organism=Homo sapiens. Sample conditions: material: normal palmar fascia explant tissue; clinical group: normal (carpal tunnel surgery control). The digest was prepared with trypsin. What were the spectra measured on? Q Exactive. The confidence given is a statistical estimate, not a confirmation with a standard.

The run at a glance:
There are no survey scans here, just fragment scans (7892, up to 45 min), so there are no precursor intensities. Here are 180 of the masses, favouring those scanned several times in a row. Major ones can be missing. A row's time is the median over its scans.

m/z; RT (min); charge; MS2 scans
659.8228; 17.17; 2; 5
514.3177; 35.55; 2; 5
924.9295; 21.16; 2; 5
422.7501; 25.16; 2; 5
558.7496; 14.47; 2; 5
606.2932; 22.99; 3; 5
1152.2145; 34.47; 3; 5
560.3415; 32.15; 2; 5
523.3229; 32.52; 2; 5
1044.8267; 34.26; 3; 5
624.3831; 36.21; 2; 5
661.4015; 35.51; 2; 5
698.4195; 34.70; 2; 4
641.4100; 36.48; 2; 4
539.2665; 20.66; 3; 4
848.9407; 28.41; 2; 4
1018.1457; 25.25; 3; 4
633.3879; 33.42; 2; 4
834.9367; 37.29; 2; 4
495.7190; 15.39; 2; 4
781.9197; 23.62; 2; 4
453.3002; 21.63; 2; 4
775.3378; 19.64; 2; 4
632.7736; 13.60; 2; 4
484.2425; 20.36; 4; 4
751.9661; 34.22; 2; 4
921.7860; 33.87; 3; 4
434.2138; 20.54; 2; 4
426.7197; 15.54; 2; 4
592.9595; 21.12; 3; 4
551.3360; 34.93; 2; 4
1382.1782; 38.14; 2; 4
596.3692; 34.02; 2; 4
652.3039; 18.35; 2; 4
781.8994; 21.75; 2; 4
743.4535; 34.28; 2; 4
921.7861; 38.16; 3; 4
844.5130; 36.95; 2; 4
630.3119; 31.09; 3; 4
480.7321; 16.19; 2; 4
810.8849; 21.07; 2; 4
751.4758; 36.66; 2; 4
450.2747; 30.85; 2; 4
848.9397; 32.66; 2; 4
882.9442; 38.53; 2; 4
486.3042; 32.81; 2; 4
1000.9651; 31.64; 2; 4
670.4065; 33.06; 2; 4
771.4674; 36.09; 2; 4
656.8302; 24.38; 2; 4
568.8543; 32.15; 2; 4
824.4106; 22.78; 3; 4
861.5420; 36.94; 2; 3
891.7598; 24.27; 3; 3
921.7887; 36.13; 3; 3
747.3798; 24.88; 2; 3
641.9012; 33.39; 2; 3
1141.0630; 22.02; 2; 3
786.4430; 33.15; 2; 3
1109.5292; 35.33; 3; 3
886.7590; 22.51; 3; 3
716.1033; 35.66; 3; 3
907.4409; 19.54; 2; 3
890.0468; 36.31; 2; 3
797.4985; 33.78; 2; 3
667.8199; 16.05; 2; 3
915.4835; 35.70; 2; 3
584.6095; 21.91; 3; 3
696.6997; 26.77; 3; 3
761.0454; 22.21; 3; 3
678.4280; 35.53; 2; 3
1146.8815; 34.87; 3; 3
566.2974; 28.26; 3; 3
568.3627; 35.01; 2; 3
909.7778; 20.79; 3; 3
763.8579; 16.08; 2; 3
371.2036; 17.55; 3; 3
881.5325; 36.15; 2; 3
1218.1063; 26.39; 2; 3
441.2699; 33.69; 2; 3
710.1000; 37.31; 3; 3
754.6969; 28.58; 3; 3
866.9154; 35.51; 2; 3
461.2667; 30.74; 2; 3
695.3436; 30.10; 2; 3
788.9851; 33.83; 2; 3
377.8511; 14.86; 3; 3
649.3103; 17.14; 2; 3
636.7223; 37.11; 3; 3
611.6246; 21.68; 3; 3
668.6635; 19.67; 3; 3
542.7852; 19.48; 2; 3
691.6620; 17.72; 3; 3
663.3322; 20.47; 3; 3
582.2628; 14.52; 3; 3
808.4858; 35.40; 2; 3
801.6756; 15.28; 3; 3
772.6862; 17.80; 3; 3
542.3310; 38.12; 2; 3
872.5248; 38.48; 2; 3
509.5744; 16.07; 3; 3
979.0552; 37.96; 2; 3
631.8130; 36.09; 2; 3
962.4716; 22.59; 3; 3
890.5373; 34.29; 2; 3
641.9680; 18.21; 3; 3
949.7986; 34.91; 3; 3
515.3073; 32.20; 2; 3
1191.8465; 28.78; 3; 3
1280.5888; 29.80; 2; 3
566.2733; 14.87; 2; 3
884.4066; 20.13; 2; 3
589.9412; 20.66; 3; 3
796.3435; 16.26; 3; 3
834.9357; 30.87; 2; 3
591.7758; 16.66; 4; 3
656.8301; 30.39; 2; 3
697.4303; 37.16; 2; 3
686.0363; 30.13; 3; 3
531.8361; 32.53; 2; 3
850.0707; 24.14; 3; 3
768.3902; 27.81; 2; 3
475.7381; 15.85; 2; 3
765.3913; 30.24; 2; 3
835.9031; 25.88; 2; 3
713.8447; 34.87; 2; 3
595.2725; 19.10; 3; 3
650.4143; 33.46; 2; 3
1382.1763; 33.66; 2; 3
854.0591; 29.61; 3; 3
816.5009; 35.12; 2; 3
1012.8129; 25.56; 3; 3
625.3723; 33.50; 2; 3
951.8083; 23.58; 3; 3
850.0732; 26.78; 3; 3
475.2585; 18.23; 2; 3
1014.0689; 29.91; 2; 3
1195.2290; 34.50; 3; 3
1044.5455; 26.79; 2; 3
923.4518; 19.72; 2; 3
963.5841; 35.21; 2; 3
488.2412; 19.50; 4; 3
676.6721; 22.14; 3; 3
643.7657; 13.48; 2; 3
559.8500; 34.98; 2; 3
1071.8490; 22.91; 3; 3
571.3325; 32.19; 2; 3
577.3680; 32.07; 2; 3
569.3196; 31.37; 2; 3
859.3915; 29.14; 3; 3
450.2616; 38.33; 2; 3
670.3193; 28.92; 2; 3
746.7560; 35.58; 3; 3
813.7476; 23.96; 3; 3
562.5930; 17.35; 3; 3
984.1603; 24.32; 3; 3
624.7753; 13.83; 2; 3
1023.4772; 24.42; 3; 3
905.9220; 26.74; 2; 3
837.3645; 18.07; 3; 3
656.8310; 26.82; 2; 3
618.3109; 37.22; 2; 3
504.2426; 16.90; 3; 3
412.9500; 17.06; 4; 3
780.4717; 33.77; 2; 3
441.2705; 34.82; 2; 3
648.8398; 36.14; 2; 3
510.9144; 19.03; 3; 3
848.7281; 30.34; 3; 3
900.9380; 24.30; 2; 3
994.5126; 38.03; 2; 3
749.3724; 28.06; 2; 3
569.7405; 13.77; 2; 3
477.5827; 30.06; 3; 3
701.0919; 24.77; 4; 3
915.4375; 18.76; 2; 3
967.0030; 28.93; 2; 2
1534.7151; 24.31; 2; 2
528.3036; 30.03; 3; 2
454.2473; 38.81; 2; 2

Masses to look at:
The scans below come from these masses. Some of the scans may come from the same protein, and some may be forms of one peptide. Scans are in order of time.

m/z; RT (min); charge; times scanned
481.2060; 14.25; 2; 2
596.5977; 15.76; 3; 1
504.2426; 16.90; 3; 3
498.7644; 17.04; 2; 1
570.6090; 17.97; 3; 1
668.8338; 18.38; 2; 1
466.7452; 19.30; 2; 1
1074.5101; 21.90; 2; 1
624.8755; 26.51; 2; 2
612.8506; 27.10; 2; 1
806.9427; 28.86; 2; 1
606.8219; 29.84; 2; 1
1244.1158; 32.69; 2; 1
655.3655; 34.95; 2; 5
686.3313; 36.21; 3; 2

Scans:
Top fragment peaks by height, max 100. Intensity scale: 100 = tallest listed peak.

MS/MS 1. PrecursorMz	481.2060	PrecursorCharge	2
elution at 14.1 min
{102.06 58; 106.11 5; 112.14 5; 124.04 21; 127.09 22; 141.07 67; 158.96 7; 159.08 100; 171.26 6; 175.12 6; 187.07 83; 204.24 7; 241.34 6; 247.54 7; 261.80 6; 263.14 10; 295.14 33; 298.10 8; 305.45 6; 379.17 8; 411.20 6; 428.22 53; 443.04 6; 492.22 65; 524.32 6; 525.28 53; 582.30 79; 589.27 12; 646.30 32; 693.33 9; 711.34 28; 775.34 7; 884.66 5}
Assignments: a2 159.08 | b2 187.07 | y6-CH4SO 582.30 | y4 492.22 | imm(E) 102.06 | y5-CH4SO 525.28 | y4-CH4SO 428.22 | y5^2 295.14 | y6 646.30 | y7-CH4SO 711.34 | y5 589.27 | y5-CH4SO^2 263.14 | b3-H2O 298.10 | y3 379.17 | y7 775.34 | y1 175.12
Assignment: GEEGPP[Oxidation]GM[Oxidation]R
Confidence: favoured
Alternatives: nothing close
Source protein: Collagen alpha-1(XVI) chain (COL16A1, Q07092), if the peptide is right

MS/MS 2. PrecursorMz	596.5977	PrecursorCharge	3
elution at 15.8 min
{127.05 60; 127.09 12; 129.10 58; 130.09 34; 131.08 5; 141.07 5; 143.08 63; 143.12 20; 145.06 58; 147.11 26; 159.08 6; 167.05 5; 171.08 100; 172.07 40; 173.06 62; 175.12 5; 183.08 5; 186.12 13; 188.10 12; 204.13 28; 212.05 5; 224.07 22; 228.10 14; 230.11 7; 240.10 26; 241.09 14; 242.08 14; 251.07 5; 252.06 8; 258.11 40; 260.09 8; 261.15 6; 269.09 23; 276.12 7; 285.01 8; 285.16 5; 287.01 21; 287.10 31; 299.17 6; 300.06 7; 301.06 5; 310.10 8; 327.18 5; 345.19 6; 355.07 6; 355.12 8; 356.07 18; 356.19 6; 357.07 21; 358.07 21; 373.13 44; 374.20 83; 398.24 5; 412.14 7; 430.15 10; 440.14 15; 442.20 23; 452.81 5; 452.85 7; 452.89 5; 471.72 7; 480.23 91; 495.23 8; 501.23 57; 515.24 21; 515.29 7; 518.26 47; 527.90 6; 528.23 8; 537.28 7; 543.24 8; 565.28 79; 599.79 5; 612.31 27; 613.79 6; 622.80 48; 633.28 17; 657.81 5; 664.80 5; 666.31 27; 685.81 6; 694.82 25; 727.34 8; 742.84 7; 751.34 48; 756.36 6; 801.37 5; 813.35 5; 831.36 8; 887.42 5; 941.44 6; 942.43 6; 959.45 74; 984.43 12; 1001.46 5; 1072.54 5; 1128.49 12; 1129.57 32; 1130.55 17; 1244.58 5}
Assignments: internal P[Oxidation]G 171.08 | y10^2 480.23 | y4 374.20 | y12^2 565.28 | y10 959.45 | internal P[Oxidation]G-CO 143.08 | b2 173.06 | y1-H2O 129.10 | a2 145.06 | y6-NH3 501.23 | y13^2 622.80 | y16^2 751.34 | y6 518.26 | internal P[Oxidation]GSD 373.13 | internal P[Oxidation]GS 258.11 | internal GN 172.07 | y1-NH3 130.09 | y12 1129.57 | b3 287.10 | y2 204.13 | y14^2 666.31 | y1 147.11 | internal P[Oxidation]GS-H2O 240.10 | y15^2 694.82 | b3-H2O 269.09 | internal P[Oxidation]GRD 442.20 | y7 633.28 | b5-NH3 440.14 | internal GSD-H2O 242.08 | internal NP[Oxidation] 228.10 | y2-H2O 186.12 | internal P[Oxidation]GSDG 430.15 | internal GSD 260.09 | internal P[Oxidation]GSDGL 543.24 | y16-NH3^2 742.84 | y10-NH3^2 471.72 | y15-H2O^2 685.81 | y13-H2O^2 613.79 | y10-NH3 942.43 | y3 261.15 | y10-H2O 941.44 | y4-H2O 356.19 | y13 1244.58 | y3^2 131.08 | internal P[Oxidation]GR 327.18 | y11 1072.54
Assignment: DGNP[Oxidation]GSDGLP[Oxidation]GRDGSP[Oxidation]GGK
Confidence: favoured
Alternatives: nothing close
Source protein: Collagen alpha-1(III) chain (COL3A1, P02461), if the peptide is right

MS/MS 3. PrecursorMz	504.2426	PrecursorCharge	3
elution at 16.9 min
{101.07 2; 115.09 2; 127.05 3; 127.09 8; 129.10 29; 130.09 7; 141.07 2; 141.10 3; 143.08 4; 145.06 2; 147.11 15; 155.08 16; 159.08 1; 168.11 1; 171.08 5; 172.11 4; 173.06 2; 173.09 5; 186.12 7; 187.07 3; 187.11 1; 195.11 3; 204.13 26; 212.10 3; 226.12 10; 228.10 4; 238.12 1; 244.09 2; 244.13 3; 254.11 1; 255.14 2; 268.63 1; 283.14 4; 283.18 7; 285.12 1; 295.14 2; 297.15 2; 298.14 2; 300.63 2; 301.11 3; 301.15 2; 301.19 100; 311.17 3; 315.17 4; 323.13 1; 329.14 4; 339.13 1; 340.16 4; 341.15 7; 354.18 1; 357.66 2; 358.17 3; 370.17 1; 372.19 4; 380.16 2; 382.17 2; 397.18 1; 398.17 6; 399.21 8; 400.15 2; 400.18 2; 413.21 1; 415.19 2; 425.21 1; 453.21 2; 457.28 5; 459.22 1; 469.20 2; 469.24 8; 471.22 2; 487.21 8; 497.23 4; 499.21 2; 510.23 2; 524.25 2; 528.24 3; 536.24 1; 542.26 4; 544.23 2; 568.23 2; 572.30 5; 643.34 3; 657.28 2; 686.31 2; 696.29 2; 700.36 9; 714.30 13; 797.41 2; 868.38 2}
Assignments: y3 301.19 | y1-H2O 129.10 | y2 204.13 | internal GP 155.08 | y1 147.11 | b8 714.30 | internal PGA 226.12 | y8 700.36 | y9^2 399.21 | internal GP-CO 127.09 | b5 487.21 | b4-NH3 341.15 | y1-NH3 130.09 | y2-H2O 186.12 | y3-H2O 283.18 | internal PGADG 398.17 | y5 457.28 | b4-NH3^2 171.08 | y6 572.30 | b3-H2O 283.14 | b4-H2O 340.16 | internal PGADGV 497.23 | internal KGE 315.17 | b7^2 329.14 | internal P[Oxidation]GG 228.10 | y7 643.34 | b4 358.17 | internal GADG 301.11 | internal GE 187.07 | internal GGP 212.10 | internal GVPG 311.17 | internal DK 244.13 | internal P[Oxidation]GGPG 382.17 | a8 686.31 | internal KGE-H2O 297.15 | b8-H2O 696.29 | internal P[Oxidation]GGPGA 453.21 | b7 657.28 | b6^2 300.63 | b8^2 357.66 | internal GAD 244.09 | b3 301.15 | b2 173.06 | y9 797.41 | b5-H2O 469.20 | a2 145.06 | b10 868.38 | a5 459.22 | internal GE-CO 159.08 | y2-NH3 187.11
Assignment: GDKGEP[Oxidation]GGPGADGVPGK
Confidence: probable
Alternatives: nothing close
Source protein: Collagen alpha-1(III) chain (COL3A1, P02461)

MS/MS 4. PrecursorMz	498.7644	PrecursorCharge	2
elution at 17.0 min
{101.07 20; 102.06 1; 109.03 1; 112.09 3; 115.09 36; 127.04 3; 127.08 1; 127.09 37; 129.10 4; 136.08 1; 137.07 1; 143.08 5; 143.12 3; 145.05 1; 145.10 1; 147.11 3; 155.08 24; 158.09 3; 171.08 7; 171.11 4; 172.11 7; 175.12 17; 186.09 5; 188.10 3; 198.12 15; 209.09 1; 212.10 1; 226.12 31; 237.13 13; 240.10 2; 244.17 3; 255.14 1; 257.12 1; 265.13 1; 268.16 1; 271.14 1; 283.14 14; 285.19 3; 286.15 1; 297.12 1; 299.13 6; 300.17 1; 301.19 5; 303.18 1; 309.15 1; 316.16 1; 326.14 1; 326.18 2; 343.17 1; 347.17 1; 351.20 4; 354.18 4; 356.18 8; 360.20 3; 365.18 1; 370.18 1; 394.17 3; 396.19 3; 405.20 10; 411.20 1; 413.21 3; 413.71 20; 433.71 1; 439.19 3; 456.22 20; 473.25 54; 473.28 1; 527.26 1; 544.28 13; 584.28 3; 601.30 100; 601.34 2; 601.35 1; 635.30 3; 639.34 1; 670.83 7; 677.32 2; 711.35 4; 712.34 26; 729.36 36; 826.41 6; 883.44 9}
Assignments: y6 601.30 | y4 473.25 | internal GP-CO 127.09 | y7 729.36 | internal PQ 226.12 | y7-NH3 712.34 | internal GP 155.08 | imm(Q) 101.07 | y8^2 413.71 | y4-NH3 456.22 | y1 175.12 | internal PQ-CO 198.12 | internal GPQ 283.14 | y5 544.28 | y8-NH3^2 405.20 | y9 883.44 | internal P[Oxidation]G 171.08 | internal P[Oxidation]GQ 299.13 | y8 826.41 | internal P[Oxidation]G-CO 143.08 | internal QG 186.09 | internal PQGA 354.18 | b2 171.11 | a2 143.12 | y3 360.20 | y6-NH3 584.28 | y1-NH3 158.09 | imm(R-NH3) 112.09 | b8-NH3 677.32 | y2-NH3 286.15 | internal QGA 257.12 | y9-NH3^2 433.71 | b3 268.16 | y2 303.18 | y7^2 365.18 | y5-NH3 527.26 | y3-NH3 343.17
Assignment: LGPQGAP[Oxidation]GQR
Confidence: probable
Alternatives: nothing close
Source protein: Collagen alpha-2(V) chain (COL5A2, P05997)

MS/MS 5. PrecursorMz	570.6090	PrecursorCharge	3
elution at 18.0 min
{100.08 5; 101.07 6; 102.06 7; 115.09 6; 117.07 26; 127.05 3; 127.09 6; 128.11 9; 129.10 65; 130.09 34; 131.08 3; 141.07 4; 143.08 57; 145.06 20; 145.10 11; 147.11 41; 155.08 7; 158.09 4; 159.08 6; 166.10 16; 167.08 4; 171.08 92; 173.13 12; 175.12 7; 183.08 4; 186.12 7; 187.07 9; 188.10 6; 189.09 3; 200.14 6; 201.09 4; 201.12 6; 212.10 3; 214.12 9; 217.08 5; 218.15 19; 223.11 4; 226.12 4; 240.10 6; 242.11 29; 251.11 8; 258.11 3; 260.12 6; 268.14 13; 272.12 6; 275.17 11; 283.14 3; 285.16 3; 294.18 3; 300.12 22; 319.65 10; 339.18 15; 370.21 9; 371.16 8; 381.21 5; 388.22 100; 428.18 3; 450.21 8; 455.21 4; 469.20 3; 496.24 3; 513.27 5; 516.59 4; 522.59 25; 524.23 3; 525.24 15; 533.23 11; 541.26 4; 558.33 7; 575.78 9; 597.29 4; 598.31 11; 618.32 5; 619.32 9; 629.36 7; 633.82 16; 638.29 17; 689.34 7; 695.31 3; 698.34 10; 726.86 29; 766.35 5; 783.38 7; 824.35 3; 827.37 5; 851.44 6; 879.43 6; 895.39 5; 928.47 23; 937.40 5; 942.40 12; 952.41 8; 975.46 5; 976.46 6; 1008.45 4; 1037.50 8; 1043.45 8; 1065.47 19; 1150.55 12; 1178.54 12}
Assignments: y4 388.22 | b2 171.08 | y1-H2O 129.10 | a2 143.08 | y1 147.11 | y1-NH3 130.09 | internal P[Oxidation]GA 242.11 | y2 218.15 | y3 275.17 | y4-H2O 370.21 | y2-NH3 201.12 | y2-H2O 200.14 | internal LP[Oxidation]GP 381.21
Assignment: GP[Oxidation]P[Oxidation]GPYGNP[Oxidation]GLP[Oxidation]GPP[Oxidation]GAK
Confidence: outside chance
Alternatives: GPP[Oxidation]GPYGNP[Oxidation]GLP[Oxidation]GP[Oxidation]P[Oxidation]GAK (outside chance); GPP[Oxidation]GP[Oxidation]YGNP[Oxidation]GLP[Oxidation]GPP[Oxidation]GAK (outside chance)
Positional isomers that this scan does not fully resolve.
Source protein: Collagen alpha-1(XXVII) chain (COL27A1, Q8IZC6), if the peptide is right

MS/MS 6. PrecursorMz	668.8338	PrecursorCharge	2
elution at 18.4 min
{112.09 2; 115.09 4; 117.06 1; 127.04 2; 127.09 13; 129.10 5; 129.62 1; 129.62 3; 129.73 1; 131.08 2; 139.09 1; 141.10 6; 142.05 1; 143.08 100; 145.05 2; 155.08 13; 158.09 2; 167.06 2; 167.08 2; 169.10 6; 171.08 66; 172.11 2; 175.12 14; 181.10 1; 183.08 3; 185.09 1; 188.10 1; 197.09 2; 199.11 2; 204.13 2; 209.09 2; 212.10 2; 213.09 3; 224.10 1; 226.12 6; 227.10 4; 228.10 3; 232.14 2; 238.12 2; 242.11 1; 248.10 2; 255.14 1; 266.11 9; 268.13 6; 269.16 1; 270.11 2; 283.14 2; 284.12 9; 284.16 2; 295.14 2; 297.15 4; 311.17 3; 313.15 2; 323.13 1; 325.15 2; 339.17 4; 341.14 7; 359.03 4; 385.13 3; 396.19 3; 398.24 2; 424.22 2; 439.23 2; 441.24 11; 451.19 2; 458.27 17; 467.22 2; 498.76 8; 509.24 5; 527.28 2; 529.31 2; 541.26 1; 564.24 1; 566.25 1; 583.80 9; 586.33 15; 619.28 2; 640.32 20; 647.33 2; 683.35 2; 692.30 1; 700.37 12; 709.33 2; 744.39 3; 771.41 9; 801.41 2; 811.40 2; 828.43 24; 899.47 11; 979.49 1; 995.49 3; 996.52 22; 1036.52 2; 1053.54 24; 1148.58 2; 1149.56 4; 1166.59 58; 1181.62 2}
Assignments: a2 143.08 | b2 171.08 | y13 1166.59 | y12 1053.54 | y9 828.43 | y11 996.52 | y14^2 640.32 | y4 458.27 | y6 586.33 | y1 175.12 | internal GP-CO 127.09 | internal GP 155.08 | y7 700.37 | y4-NH3 441.24 | y10 899.47 | y8 771.41 | b3 284.12 | y13^2 583.80 | b3-H2O 266.11 | y11^2 498.76 | b4 341.14 | internal PA-CO 141.10 | internal PA 169.10 | internal GPA 226.12 | internal P[Oxidation]GP 268.13 | b6 509.24 | y13-NH3 1149.56 | internal P[Oxidation]GPA 339.17 | internal P[Oxidation]P[Oxidation] 227.10 | internal PAGA 297.15 | internal P[Oxidation]GPAG 396.19 | y5 529.31 | internal P[Oxidation]GPAGA 467.22 | y7-NH3 683.35 | y9-NH3 811.40 | y12^2 527.28 | internal P[Oxidation]GL 284.16 | a4 313.15 | internal P[Oxidation]P[Oxidation]-CO 199.11 | y1-NH3 158.09 | y12-NH3 1036.52 | b8-H2O 619.28 | internal GPAG 283.14 | imm(R-NH3) 112.09 | internal AP[Oxidation] 185.09 | internal GAP[Oxidation] 242.11 | y11-NH3 979.49 | b7 566.25 | b4-H2O 323.13
Assignment: GP[Oxidation]P[Oxidation]GPAGANGAP[Oxidation]GLR
Confidence: favoured
Alternatives: nothing close
Source protein: Collagen alpha-1(III) chain (COL3A1, P02461), if the peptide is right

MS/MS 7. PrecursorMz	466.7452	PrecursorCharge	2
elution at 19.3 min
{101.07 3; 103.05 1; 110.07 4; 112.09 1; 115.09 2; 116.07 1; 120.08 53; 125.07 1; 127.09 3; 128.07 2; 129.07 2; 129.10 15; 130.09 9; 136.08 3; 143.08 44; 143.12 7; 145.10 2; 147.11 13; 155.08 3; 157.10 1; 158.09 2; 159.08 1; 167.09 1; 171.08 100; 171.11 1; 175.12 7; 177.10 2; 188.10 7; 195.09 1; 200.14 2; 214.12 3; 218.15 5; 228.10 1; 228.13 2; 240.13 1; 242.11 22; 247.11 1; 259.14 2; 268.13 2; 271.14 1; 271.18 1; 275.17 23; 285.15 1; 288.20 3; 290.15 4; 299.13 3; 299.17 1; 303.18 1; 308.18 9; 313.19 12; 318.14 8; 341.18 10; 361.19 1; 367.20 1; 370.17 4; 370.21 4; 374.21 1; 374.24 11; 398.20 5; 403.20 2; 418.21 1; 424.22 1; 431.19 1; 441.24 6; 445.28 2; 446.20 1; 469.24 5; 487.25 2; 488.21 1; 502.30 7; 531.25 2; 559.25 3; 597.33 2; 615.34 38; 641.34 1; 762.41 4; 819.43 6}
Assignments: nothing assigned
Assignment: unassigned

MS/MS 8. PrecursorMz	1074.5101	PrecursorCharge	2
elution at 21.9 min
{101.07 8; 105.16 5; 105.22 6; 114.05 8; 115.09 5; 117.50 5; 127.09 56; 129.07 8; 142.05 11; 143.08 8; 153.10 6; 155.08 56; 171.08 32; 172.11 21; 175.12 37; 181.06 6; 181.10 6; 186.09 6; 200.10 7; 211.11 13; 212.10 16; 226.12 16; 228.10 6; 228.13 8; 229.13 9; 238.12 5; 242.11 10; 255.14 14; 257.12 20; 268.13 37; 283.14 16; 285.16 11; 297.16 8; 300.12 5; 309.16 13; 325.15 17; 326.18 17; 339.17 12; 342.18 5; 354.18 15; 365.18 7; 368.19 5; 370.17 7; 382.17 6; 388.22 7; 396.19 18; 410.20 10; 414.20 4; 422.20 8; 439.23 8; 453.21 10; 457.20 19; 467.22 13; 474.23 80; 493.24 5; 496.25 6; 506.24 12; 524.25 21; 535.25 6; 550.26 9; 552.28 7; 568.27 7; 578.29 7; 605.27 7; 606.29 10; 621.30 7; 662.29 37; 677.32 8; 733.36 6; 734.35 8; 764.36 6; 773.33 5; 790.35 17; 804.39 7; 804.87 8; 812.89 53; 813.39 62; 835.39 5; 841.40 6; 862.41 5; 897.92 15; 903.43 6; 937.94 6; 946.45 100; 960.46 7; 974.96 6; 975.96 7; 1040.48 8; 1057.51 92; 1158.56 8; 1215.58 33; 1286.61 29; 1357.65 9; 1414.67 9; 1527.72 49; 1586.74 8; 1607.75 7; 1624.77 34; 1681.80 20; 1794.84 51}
Assignments: y20^2 946.45 | y10 1057.51 | y4 474.23 | y17^2 M+1 813.39 | internal GP 155.08 | internal GP-CO 127.09 | y17^2 812.89 | y19 1794.84 | y16 1527.72 | y1 175.12 | y6 662.29 | internal GPP[Oxidation] 268.13 | y17 1624.77 | y12 1215.58 | internal P[Oxidation]G 171.08 | y13 1286.61 | a3 172.11 | b7 524.25 | b4 257.12 | y18 1681.80 | y4-NH3 457.20 | internal GPP[Oxidation]G 325.15 | a5 326.18 | y7 790.35 | internal AGP 226.12 | b5 354.18 | y19^2 897.92 | b6 467.22 | internal PP[Oxidation] 211.11 | internal AGPP[Oxidation] 339.17 | b7-H2O 506.24 | internal P[Oxidation]GA 242.11 | internal PP[Oxidation]GAA 410.20 | a4 229.13 | y15 1414.67 | y14 1357.65 | internal AA 143.08 | a6 439.23 | b9 734.35 | b2 129.07 | a2 101.07 | y10-NH3 1040.48 | y11 1158.56 | internal AAGP 297.16 | b3 200.10 | y9 960.46 | internal PP[Oxidation]GP 365.18 | y17-NH3 1607.75 | y5 605.27 | b8 621.30 | internal P[Oxidation]GAAG 370.17 | a7 496.25 | y16^2 764.36 | y8 903.43 | y20-NH3^2 937.94 | y21^2 974.96 | y18^2 841.40 | internal QG 186.09 | internal PP[Oxidation]GPP[Oxidation]G 535.25 | b11 862.41 | internal AA-CO 115.09 | y7-NH3 773.33 | internal P[Oxidation]GE 300.12
Assignment: GAAGPP[Oxidation]GPP[Oxidation]GAAGTPGLQGMP[Oxidation]GER
Confidence: favoured
Alternatives: nothing close
Source protein: Collagen alpha-1(III) chain (COL3A1, P02461), if the peptide is right

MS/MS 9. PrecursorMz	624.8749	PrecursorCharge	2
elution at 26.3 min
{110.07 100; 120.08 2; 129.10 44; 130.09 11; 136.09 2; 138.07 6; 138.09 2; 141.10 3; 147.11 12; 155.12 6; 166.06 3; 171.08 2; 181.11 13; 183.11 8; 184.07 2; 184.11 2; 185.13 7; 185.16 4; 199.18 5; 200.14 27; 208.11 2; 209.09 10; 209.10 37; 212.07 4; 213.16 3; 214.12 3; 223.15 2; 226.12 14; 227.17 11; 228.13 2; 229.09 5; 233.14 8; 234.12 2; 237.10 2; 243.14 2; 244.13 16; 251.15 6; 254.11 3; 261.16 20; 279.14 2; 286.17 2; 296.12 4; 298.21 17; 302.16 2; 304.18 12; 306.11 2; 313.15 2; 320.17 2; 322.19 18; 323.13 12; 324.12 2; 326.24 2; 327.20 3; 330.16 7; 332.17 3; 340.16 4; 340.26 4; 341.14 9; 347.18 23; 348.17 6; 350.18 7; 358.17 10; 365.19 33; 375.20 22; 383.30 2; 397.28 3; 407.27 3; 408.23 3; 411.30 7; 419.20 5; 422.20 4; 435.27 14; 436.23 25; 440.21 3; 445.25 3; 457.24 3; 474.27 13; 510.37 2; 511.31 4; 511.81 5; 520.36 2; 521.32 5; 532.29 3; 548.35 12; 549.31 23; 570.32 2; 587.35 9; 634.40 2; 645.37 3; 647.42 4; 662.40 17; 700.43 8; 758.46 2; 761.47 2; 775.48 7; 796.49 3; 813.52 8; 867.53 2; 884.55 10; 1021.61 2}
Assignments: imm(H) 110.07 | y1-H2O 129.10 | internal HA 209.10 | b3 365.19 | a2 200.14 | b4 436.23 | b5 549.31 | b3-H2O 347.18 | y3 375.20 | y2 261.16 | internal LHA 322.19 | b6 662.40 | internal ALI 298.21 | y2-NH3 244.13 | internal LHAL 435.27 | y4 474.27 | internal HA-CO 181.11 | y1 147.11 | y1-NH3 130.09 | internal LI 227.17 | y3-NH3 358.17 | y8 884.55 | y5 587.35 | y7 813.52 | y6 700.43 | b7 775.48 | internal AL 185.13 | internal ALIL 411.30 | internal LH 251.15 | b3-NH3 348.17 | b4-NH3 419.20 | internal NN 229.09 | a5 521.32 | internal LI-CO 199.18 | y9^2 M+1 511.81 | y9^2 511.31 | internal LV-CO 185.16 | internal LIL 340.26 | b6-NH3 645.37 | y4-NH3 457.24 | internal VN 214.12 | internal LV 213.16 | y7-NH3 796.49 | internal LVN 327.20 | a4 408.23 | b5-NH3 532.29 | b2 228.13 | a6 634.40 | y9 1021.61 | internal LH-CO 223.15 | y2-H2O 243.14 | y5-NH3 570.32 | y8-NH3 867.53 | b7-NH3 758.46 | internal ILV 326.24
Assignment: NLHALILVNNK
Confidence: secure
Alternatives: nothing close
Source protein: Decorin (DCN, P07585)

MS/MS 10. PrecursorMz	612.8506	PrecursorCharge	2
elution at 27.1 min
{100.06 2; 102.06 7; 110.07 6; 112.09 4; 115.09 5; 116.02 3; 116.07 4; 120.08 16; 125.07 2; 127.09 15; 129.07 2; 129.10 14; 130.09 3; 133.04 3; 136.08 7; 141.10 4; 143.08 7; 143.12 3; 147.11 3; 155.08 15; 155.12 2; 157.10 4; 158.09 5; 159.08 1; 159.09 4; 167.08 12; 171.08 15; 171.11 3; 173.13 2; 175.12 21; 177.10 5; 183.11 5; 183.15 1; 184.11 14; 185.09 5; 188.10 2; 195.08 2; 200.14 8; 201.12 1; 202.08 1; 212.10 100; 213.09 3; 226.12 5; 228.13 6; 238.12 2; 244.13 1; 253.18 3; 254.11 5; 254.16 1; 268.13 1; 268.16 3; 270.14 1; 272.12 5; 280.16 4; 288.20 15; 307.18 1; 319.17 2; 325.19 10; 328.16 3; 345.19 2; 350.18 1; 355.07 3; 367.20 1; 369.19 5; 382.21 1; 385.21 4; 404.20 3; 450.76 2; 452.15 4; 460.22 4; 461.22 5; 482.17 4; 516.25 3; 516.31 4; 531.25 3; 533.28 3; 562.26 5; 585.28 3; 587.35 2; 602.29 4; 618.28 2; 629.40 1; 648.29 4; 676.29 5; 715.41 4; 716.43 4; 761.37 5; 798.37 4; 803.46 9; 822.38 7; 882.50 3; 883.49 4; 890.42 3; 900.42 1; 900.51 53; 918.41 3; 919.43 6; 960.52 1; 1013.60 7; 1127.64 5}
Assignments: b2 212.10 | y8 900.51 | y1 175.12 | y2 288.20 | a2 184.11 | internal PS-H2O 167.08 | b3 325.19 | y7 803.46 | internal NL-CO 200.14 | y9 1013.60 | imm(E) 102.06 | internal NL 228.13 | internal PS 185.09 | y1-NH3 158.09 | internal PSS-H2O 254.11 | internal PSS 272.12 | y10 1127.64 | internal SL-H2O 183.11 | y4 516.31 | internal LPSS 385.21 | y6 716.43 | internal PS-CO 157.10 | y8-NH3 883.49 | imm(R-NH3) 112.09 | y8-H2O 882.50 | y8^2 450.76 | internal SL-CO 173.13 | b2-NH3 195.08 | b3-H2O 307.18 | internal SL 201.12 | y5 629.40
Assignment: PNLPSSLVELR
Confidence: secure
Alternatives: nothing close
Source protein: Biglycan (BGN, P21810)

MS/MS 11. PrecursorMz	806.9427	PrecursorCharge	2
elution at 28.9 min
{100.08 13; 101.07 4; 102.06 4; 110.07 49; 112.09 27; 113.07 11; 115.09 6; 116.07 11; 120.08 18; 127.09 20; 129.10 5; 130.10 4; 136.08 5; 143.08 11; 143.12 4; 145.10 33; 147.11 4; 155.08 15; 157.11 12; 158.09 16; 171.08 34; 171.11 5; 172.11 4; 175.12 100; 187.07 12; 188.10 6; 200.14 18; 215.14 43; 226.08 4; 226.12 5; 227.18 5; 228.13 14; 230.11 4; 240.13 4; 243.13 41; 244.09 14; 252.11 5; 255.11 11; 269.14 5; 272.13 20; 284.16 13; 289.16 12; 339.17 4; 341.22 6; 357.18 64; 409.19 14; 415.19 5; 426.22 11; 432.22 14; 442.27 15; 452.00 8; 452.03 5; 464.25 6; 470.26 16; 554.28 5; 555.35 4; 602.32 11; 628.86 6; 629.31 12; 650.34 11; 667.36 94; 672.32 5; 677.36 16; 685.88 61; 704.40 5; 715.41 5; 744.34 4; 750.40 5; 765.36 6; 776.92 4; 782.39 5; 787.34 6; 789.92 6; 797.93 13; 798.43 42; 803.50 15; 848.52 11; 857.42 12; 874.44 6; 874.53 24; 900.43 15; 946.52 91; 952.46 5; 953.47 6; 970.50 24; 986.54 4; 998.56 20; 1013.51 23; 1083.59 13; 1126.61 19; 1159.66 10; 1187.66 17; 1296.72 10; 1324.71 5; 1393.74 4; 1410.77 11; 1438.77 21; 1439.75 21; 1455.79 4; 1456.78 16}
Assignments: y1 175.12 | y5 667.36 | b8 946.52 | b3 357.18 | y11^2 685.88 | imm(H) 110.07 | a2 215.14 | p-NH3^2 798.43 | b2 243.13 | imm(R-NH3) 112.09 | y8-NH3 1013.51 | b12 1438.77 | y2-NH3 272.13 | internal NL-CO 200.14 | b10 1187.66 | b4 470.26 | y1-NH3 158.09 | y11-NH3^2 677.36 | y7-NH3 900.43 | a4 442.27 | internal EN 244.09 | internal NL 228.13 | y3-NH3 409.19 | p-H2O^2 797.93 | y2 289.16 | y1-H2O 157.11 | y3 426.22 | a12 1410.77 | y5-NH3 650.34 | a10 1159.66 | a11 1296.72 | internal NLL 341.22 | y6-NH3 787.34 | y10^2 628.86 | internal HN 252.11 | y4 554.28 | b11 1324.71 | y12^2 750.40 | internal LL 227.18 | imm(E) 102.06 | internal EN-H2O 226.08 | imm(Q) 101.07 | b3-H2O 339.17
Assignment: LENLLLLDLQHNR with a sodium ion in place of a proton (+21.982 Da) (unlocalised)
Confidence: probable
Alternatives: nothing close
Source protein: Prolargin (PRELP, P51888)

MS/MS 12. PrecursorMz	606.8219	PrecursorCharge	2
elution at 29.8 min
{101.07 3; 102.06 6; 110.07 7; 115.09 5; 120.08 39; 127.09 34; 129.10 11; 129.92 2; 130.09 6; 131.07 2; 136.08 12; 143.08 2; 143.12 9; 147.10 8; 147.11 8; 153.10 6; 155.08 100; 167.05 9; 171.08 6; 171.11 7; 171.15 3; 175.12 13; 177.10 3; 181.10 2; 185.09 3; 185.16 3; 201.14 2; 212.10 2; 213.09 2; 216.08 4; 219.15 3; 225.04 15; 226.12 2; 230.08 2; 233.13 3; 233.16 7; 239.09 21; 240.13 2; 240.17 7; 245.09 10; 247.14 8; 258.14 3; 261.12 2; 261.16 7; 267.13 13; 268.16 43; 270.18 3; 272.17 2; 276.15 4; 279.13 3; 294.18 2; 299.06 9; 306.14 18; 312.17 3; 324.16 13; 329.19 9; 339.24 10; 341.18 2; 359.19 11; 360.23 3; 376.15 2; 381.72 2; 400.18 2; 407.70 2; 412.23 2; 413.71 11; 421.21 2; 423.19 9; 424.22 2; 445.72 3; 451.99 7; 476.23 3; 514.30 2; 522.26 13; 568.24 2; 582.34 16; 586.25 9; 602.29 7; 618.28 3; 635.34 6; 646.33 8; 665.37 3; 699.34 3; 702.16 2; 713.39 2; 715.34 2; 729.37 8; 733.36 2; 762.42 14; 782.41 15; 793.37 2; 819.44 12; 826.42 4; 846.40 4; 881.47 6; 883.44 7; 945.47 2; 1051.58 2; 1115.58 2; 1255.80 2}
Assignments: b2 155.08 | b3 268.16 | imm(F) 120.08 | a2 127.09 | y6-CH4SO 782.41 | y4-CH4SO 522.26 | imm(Y) 136.08 | y3-CH4SO 359.19 | y1-H2O 129.10 | y3 423.19 | y4 586.25 | y1 147.11 | a3 240.17 | y5-CH4SO 635.34 | imm(E) 102.06 | y1-NH3 130.09 | y7-CH4SO 881.47 | y2 276.15 | y6 846.40 | internal LVF 360.23 | y5 699.34 | y2-H2O 258.14 | internal GLV 270.18 | y9 1115.58 | y4-H2O 568.24 | y9-CH4SO 1051.58 | y7 945.47 | b5 514.30 | internal FLY 424.22
Assignment: PGLVFLYM[Oxidation]EK
Confidence: secure
Alternatives: nothing close
Source protein: Prolargin (PRELP, P51888)

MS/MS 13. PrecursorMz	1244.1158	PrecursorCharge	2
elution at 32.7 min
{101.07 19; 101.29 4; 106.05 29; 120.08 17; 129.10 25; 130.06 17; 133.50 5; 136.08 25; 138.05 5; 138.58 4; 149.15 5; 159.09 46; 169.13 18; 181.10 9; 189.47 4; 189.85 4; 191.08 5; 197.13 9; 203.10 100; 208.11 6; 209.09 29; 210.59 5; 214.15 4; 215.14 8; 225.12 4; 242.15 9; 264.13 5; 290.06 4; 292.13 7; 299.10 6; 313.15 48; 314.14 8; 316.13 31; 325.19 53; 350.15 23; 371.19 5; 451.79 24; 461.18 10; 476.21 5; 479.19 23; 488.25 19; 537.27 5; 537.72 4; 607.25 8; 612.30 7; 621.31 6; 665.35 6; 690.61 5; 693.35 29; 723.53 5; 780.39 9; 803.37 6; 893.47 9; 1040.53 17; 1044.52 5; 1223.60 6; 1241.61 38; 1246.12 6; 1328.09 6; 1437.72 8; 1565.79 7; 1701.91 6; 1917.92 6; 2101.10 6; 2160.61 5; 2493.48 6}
Assignments: y2 203.10 | internal PVQ 325.19 | y3-H2O 313.15 | imm(W) 159.09 | b12 1241.61 | internal WE 316.13 | b7 693.35 | y1 106.05 | imm(Y) 136.08 | internal YWE 479.19 | internal YW 350.15 | internal PVQY 488.25 | imm(Q) 101.07 | internal PV-CO 169.13 | b10 1040.53 | imm(F) 120.08 | internal YWE-H2O 461.18 | b9 893.47 | internal IQ 242.15 | internal PV 197.13 | b8 780.39 | internal QYWE 607.25 | b14 1437.72 | y3-NH3 314.14 | b15 1565.79 | b12-H2O^2 612.30 | internal QY 292.13 | internal PVQYWE 803.37 | b12-H2O 1223.60 | b12^2 621.31 | internal EIQ 371.19 | internal QY-CO 264.13 | b5 537.27 | internal IQ-CO 214.15
Assignment: KASYSGVSLFSNPVQYWEIQPS
Confidence: probable
Alternatives: nothing close
Source protein: Decorin (DCN, P07585)

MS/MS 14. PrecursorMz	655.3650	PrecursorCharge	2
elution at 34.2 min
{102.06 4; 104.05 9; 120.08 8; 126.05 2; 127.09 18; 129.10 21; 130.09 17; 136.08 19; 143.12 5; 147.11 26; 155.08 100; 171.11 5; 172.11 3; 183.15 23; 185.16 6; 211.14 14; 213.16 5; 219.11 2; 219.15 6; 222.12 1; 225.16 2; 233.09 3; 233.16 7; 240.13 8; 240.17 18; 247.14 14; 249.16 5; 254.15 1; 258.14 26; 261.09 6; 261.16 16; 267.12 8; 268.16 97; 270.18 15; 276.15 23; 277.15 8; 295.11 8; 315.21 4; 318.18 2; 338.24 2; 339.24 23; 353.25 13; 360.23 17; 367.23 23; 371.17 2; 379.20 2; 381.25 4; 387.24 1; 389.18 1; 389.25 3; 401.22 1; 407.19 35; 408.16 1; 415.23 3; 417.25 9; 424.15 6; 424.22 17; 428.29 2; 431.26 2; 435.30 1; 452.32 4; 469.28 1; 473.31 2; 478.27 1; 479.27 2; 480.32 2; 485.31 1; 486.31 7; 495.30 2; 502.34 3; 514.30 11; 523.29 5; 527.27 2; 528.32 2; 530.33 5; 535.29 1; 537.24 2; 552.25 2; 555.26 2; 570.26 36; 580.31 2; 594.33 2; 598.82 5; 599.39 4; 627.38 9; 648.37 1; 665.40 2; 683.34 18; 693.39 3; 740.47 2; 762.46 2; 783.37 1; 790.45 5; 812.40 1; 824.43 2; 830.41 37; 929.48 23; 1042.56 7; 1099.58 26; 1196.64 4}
Relative to scan 12, this peptide measures about 97.09 Da heavier. The peaks in common include that scan's y1 and y2. Shifted by that mass: that scan's y4 to 683.34 (y5 here), y7 to 1042.56 (y8 here).
Assignments: internal PG 155.08 | b3 268.16 | y6 830.41 | y4 570.26 | y3 407.19 | y1 147.11 | y2-H2O 258.14 | y9 1099.58 | a2 183.15 | internal PGLV 367.23 | y7 929.48 | y2 276.15 | y1-H2O 129.10 | imm(Y) 136.08 | a3 240.17 | internal PG-CO 127.09 | y5 683.34 | internal FLY 424.22 | y1-NH3 130.09 | internal LVF 360.23 | internal FL 261.16 | internal GLV 270.18 | b2 211.14 | internal VF 247.14 | a4 353.25 | internal PGLVF 514.30 | internal GLVF 417.25 | b6 627.38 | imm(M) 104.05 | internal LY 277.15 | imm(F) 120.08 | internal YM 295.11 | internal YM-CO 267.12 | internal FL-CO 233.16 | y8 1042.56 | internal ME 261.09 | internal YME 424.15 | internal VF-CO 219.15 | internal LV-CO 185.16 | y10^2 598.82 | internal GL 171.11 | internal LV 213.16 | internal VFLY 523.29 | internal GL-CO 143.12 | internal LY-CO 249.16 | a6 599.39 | b4 381.25 | imm(E) 102.06 | y10 1196.64 | a5 452.32 | internal ME-CO 233.09 | internal FLYM 555.26 | b5 480.32 | internal LYME 537.24 | internal LVFL 473.31 | b7 740.47 | y4-H2O 552.25 | y3-H2O 389.18 | y6-H2O 812.40
Assignment: LPGLVFLYMEK
Confidence: secure
Alternatives: nothing close
Source protein: Prolargin (PRELP, P51888)

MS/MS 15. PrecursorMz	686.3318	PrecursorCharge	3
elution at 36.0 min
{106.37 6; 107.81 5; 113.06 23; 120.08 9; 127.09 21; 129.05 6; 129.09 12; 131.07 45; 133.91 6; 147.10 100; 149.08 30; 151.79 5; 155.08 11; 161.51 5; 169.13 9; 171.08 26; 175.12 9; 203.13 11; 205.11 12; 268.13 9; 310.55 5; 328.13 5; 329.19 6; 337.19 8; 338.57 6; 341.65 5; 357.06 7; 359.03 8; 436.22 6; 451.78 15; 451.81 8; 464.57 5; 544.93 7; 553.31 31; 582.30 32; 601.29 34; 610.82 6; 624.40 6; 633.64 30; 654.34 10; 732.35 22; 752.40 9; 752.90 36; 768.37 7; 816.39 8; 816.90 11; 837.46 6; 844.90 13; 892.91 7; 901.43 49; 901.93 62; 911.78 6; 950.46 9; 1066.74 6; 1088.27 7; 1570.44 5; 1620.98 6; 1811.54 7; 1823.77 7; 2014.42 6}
Assignments: nothing assigned
Assignment: no peptide assigned

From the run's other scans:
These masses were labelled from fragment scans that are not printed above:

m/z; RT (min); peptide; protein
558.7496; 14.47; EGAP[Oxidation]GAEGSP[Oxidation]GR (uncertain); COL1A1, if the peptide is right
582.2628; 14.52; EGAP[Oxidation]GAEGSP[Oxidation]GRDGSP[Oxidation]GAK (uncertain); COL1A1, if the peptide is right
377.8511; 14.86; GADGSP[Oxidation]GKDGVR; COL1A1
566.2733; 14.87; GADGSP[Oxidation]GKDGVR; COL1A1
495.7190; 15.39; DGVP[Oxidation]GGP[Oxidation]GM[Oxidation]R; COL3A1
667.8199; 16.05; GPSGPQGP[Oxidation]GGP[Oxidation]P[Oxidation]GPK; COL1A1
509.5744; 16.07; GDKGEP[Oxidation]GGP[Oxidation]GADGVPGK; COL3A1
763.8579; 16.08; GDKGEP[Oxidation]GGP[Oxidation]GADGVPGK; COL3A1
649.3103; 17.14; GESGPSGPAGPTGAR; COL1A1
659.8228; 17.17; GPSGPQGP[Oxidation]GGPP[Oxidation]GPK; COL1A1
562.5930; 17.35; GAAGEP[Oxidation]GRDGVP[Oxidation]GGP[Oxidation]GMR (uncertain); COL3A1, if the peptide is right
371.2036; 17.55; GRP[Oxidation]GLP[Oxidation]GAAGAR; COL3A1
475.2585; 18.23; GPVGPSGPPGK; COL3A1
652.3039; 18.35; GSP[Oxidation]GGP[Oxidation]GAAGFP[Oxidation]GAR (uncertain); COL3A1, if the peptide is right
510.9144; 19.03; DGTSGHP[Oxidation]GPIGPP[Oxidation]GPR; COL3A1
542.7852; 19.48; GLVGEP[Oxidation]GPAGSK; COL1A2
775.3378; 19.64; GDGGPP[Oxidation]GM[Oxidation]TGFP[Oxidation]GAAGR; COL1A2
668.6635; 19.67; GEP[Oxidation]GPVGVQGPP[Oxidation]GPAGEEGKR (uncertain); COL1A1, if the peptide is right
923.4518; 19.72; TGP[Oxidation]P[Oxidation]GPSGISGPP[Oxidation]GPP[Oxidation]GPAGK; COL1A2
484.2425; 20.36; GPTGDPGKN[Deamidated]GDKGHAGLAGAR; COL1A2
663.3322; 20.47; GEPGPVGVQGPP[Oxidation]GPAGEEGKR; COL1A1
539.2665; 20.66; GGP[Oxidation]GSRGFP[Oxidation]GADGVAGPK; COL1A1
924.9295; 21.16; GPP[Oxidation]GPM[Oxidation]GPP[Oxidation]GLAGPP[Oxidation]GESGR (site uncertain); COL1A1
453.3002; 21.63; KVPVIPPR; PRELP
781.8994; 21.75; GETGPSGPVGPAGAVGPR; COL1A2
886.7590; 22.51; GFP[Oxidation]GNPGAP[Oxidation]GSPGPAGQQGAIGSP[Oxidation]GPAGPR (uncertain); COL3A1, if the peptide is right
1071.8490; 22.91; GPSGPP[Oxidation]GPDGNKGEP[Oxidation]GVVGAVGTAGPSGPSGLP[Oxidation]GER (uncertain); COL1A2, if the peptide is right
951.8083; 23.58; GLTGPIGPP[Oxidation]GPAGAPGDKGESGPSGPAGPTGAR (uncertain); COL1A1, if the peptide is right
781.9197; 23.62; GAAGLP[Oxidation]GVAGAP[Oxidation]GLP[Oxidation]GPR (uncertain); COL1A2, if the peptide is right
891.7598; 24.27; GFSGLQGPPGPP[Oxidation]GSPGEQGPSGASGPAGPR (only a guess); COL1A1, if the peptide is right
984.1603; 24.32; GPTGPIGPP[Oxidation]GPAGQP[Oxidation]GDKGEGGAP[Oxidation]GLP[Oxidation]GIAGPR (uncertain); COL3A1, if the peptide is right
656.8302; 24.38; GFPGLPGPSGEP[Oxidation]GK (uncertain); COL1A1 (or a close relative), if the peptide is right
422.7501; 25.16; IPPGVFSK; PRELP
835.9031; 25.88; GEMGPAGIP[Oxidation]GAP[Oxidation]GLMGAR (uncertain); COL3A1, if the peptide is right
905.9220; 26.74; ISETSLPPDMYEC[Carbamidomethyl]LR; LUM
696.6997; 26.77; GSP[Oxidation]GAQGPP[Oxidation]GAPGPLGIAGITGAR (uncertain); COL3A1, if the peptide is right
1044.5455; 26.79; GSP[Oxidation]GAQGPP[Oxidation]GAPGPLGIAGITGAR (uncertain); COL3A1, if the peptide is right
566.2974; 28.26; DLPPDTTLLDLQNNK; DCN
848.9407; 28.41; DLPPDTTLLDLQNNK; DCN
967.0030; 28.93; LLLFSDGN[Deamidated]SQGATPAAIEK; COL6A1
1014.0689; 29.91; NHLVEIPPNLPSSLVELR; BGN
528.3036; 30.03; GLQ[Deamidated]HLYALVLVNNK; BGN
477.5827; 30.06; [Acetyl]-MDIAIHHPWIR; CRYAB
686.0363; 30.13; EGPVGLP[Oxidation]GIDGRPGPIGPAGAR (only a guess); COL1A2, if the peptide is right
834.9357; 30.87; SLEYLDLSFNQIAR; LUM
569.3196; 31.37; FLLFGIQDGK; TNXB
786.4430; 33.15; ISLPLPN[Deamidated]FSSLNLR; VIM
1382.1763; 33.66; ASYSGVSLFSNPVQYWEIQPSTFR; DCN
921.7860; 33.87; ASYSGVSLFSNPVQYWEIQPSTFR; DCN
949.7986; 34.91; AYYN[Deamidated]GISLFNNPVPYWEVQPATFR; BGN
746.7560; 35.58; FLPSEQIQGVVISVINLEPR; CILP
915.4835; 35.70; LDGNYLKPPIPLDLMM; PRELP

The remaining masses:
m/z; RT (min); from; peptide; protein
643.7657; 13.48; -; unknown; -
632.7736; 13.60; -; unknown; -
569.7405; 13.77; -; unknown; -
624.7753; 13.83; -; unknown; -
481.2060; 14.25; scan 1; GEEGPP[Oxidation]GM[Oxidation]R (uncertain); COL16A1, if the peptide is right
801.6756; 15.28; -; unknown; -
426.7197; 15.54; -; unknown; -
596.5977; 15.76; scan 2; DGNP[Oxidation]GSDGLP[Oxidation]GRDGSP[Oxidation]GGK (uncertain); COL3A1, if the peptide is right
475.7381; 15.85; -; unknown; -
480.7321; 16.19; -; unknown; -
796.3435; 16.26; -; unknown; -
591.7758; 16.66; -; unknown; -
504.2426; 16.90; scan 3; GDKGEP[Oxidation]GGPGADGVPGK; COL3A1
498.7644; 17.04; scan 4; LGPQGAP[Oxidation]GQR; COL5A2
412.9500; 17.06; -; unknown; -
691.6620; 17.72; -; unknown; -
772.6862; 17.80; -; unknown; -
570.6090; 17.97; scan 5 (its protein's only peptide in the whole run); GP[Oxidation]P[Oxidation]GPYGNP[Oxidation]GLP[Oxidation]GPP[Oxidation]GAK (only a guess); COL27A1, if the peptide is right (rests on one peptide)
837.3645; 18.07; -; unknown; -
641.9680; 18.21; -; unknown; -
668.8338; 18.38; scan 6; GP[Oxidation]P[Oxidation]GPAGANGAP[Oxidation]GLR (uncertain); COL3A1, if the peptide is right
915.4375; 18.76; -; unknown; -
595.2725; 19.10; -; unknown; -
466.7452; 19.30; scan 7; unknown; -
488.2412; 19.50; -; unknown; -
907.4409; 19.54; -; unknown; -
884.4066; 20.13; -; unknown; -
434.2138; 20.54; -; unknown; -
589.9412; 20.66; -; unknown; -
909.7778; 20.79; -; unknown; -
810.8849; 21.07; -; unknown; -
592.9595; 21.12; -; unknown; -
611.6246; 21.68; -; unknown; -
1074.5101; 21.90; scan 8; GAAGPP[Oxidation]GPP[Oxidation]GAAGTPGLQGMP[Oxidation]GER (uncertain); COL3A1, if the peptide is right
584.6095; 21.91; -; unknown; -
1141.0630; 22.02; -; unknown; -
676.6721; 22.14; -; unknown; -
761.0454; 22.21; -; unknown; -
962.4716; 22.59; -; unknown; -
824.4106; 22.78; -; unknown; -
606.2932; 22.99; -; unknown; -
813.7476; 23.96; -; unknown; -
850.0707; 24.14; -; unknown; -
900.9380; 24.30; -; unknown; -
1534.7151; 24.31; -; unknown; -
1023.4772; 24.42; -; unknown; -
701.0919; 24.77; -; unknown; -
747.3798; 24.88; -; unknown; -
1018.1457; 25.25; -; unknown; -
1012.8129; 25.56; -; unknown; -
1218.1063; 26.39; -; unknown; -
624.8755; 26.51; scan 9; NLHALILVNNK; DCN
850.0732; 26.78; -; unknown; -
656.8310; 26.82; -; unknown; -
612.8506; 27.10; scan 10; PNLPSSLVELR; BGN
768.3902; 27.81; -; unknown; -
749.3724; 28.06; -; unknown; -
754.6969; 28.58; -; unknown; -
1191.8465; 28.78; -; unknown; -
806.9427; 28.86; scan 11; LENLLLLDLQHNR and a sodium ion in place of a proton (+21.982 Da), position not fixed by the fragments; PRELP
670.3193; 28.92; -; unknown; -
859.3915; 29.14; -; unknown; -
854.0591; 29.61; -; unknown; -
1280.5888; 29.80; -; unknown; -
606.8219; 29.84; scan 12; PGLVFLYM[Oxidation]EK; PRELP
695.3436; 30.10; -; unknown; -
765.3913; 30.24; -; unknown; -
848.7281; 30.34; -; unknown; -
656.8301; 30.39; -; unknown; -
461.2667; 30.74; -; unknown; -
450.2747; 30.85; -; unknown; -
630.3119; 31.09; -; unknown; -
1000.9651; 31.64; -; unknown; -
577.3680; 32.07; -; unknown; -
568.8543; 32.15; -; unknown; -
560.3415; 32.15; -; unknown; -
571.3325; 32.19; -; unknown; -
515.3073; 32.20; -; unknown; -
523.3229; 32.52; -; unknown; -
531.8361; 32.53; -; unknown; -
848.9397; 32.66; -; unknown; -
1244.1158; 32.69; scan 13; KASYSGVSLFSNPVQYWEIQPS; DCN
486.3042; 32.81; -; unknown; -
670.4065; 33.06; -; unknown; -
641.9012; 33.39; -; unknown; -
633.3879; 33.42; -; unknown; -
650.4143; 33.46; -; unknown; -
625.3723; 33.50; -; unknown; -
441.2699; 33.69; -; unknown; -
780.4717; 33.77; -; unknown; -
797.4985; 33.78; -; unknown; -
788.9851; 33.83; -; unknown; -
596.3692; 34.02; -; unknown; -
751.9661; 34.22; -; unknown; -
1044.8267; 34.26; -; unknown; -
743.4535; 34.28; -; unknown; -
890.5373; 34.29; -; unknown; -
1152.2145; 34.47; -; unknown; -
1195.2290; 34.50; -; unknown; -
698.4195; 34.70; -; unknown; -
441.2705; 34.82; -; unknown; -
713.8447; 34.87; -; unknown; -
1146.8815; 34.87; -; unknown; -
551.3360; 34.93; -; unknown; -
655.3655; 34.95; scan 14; LPGLVFLYMEK; PRELP
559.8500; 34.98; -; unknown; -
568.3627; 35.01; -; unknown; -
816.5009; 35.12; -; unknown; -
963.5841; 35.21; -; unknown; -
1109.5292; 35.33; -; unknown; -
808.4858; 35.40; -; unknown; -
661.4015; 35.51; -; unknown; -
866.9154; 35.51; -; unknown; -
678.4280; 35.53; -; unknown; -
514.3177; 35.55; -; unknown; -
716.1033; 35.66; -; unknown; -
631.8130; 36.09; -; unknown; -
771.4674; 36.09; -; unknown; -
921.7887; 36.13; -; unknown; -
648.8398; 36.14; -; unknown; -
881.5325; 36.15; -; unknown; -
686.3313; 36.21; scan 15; unknown; -
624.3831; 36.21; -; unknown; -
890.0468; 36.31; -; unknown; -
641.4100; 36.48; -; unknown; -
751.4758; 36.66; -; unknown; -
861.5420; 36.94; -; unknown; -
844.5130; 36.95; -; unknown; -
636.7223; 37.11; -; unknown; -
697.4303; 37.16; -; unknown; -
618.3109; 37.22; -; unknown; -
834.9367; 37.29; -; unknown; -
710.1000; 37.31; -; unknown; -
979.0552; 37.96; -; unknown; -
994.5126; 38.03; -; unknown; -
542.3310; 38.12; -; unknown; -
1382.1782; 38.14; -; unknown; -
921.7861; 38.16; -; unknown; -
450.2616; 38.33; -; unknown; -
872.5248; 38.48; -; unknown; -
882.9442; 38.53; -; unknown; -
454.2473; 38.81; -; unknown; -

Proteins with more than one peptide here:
- Scans 9 and 13: 2 peptides of Decorin (DCN, P07585). These scans cover residues 106-116 and 321-342 of its 359 residues.
- Scans 11, 12 and 14: 3 peptides of Prolargin (PRELP, P51888). These scans cover residues 149-159 and 194-206 of its 382 residues.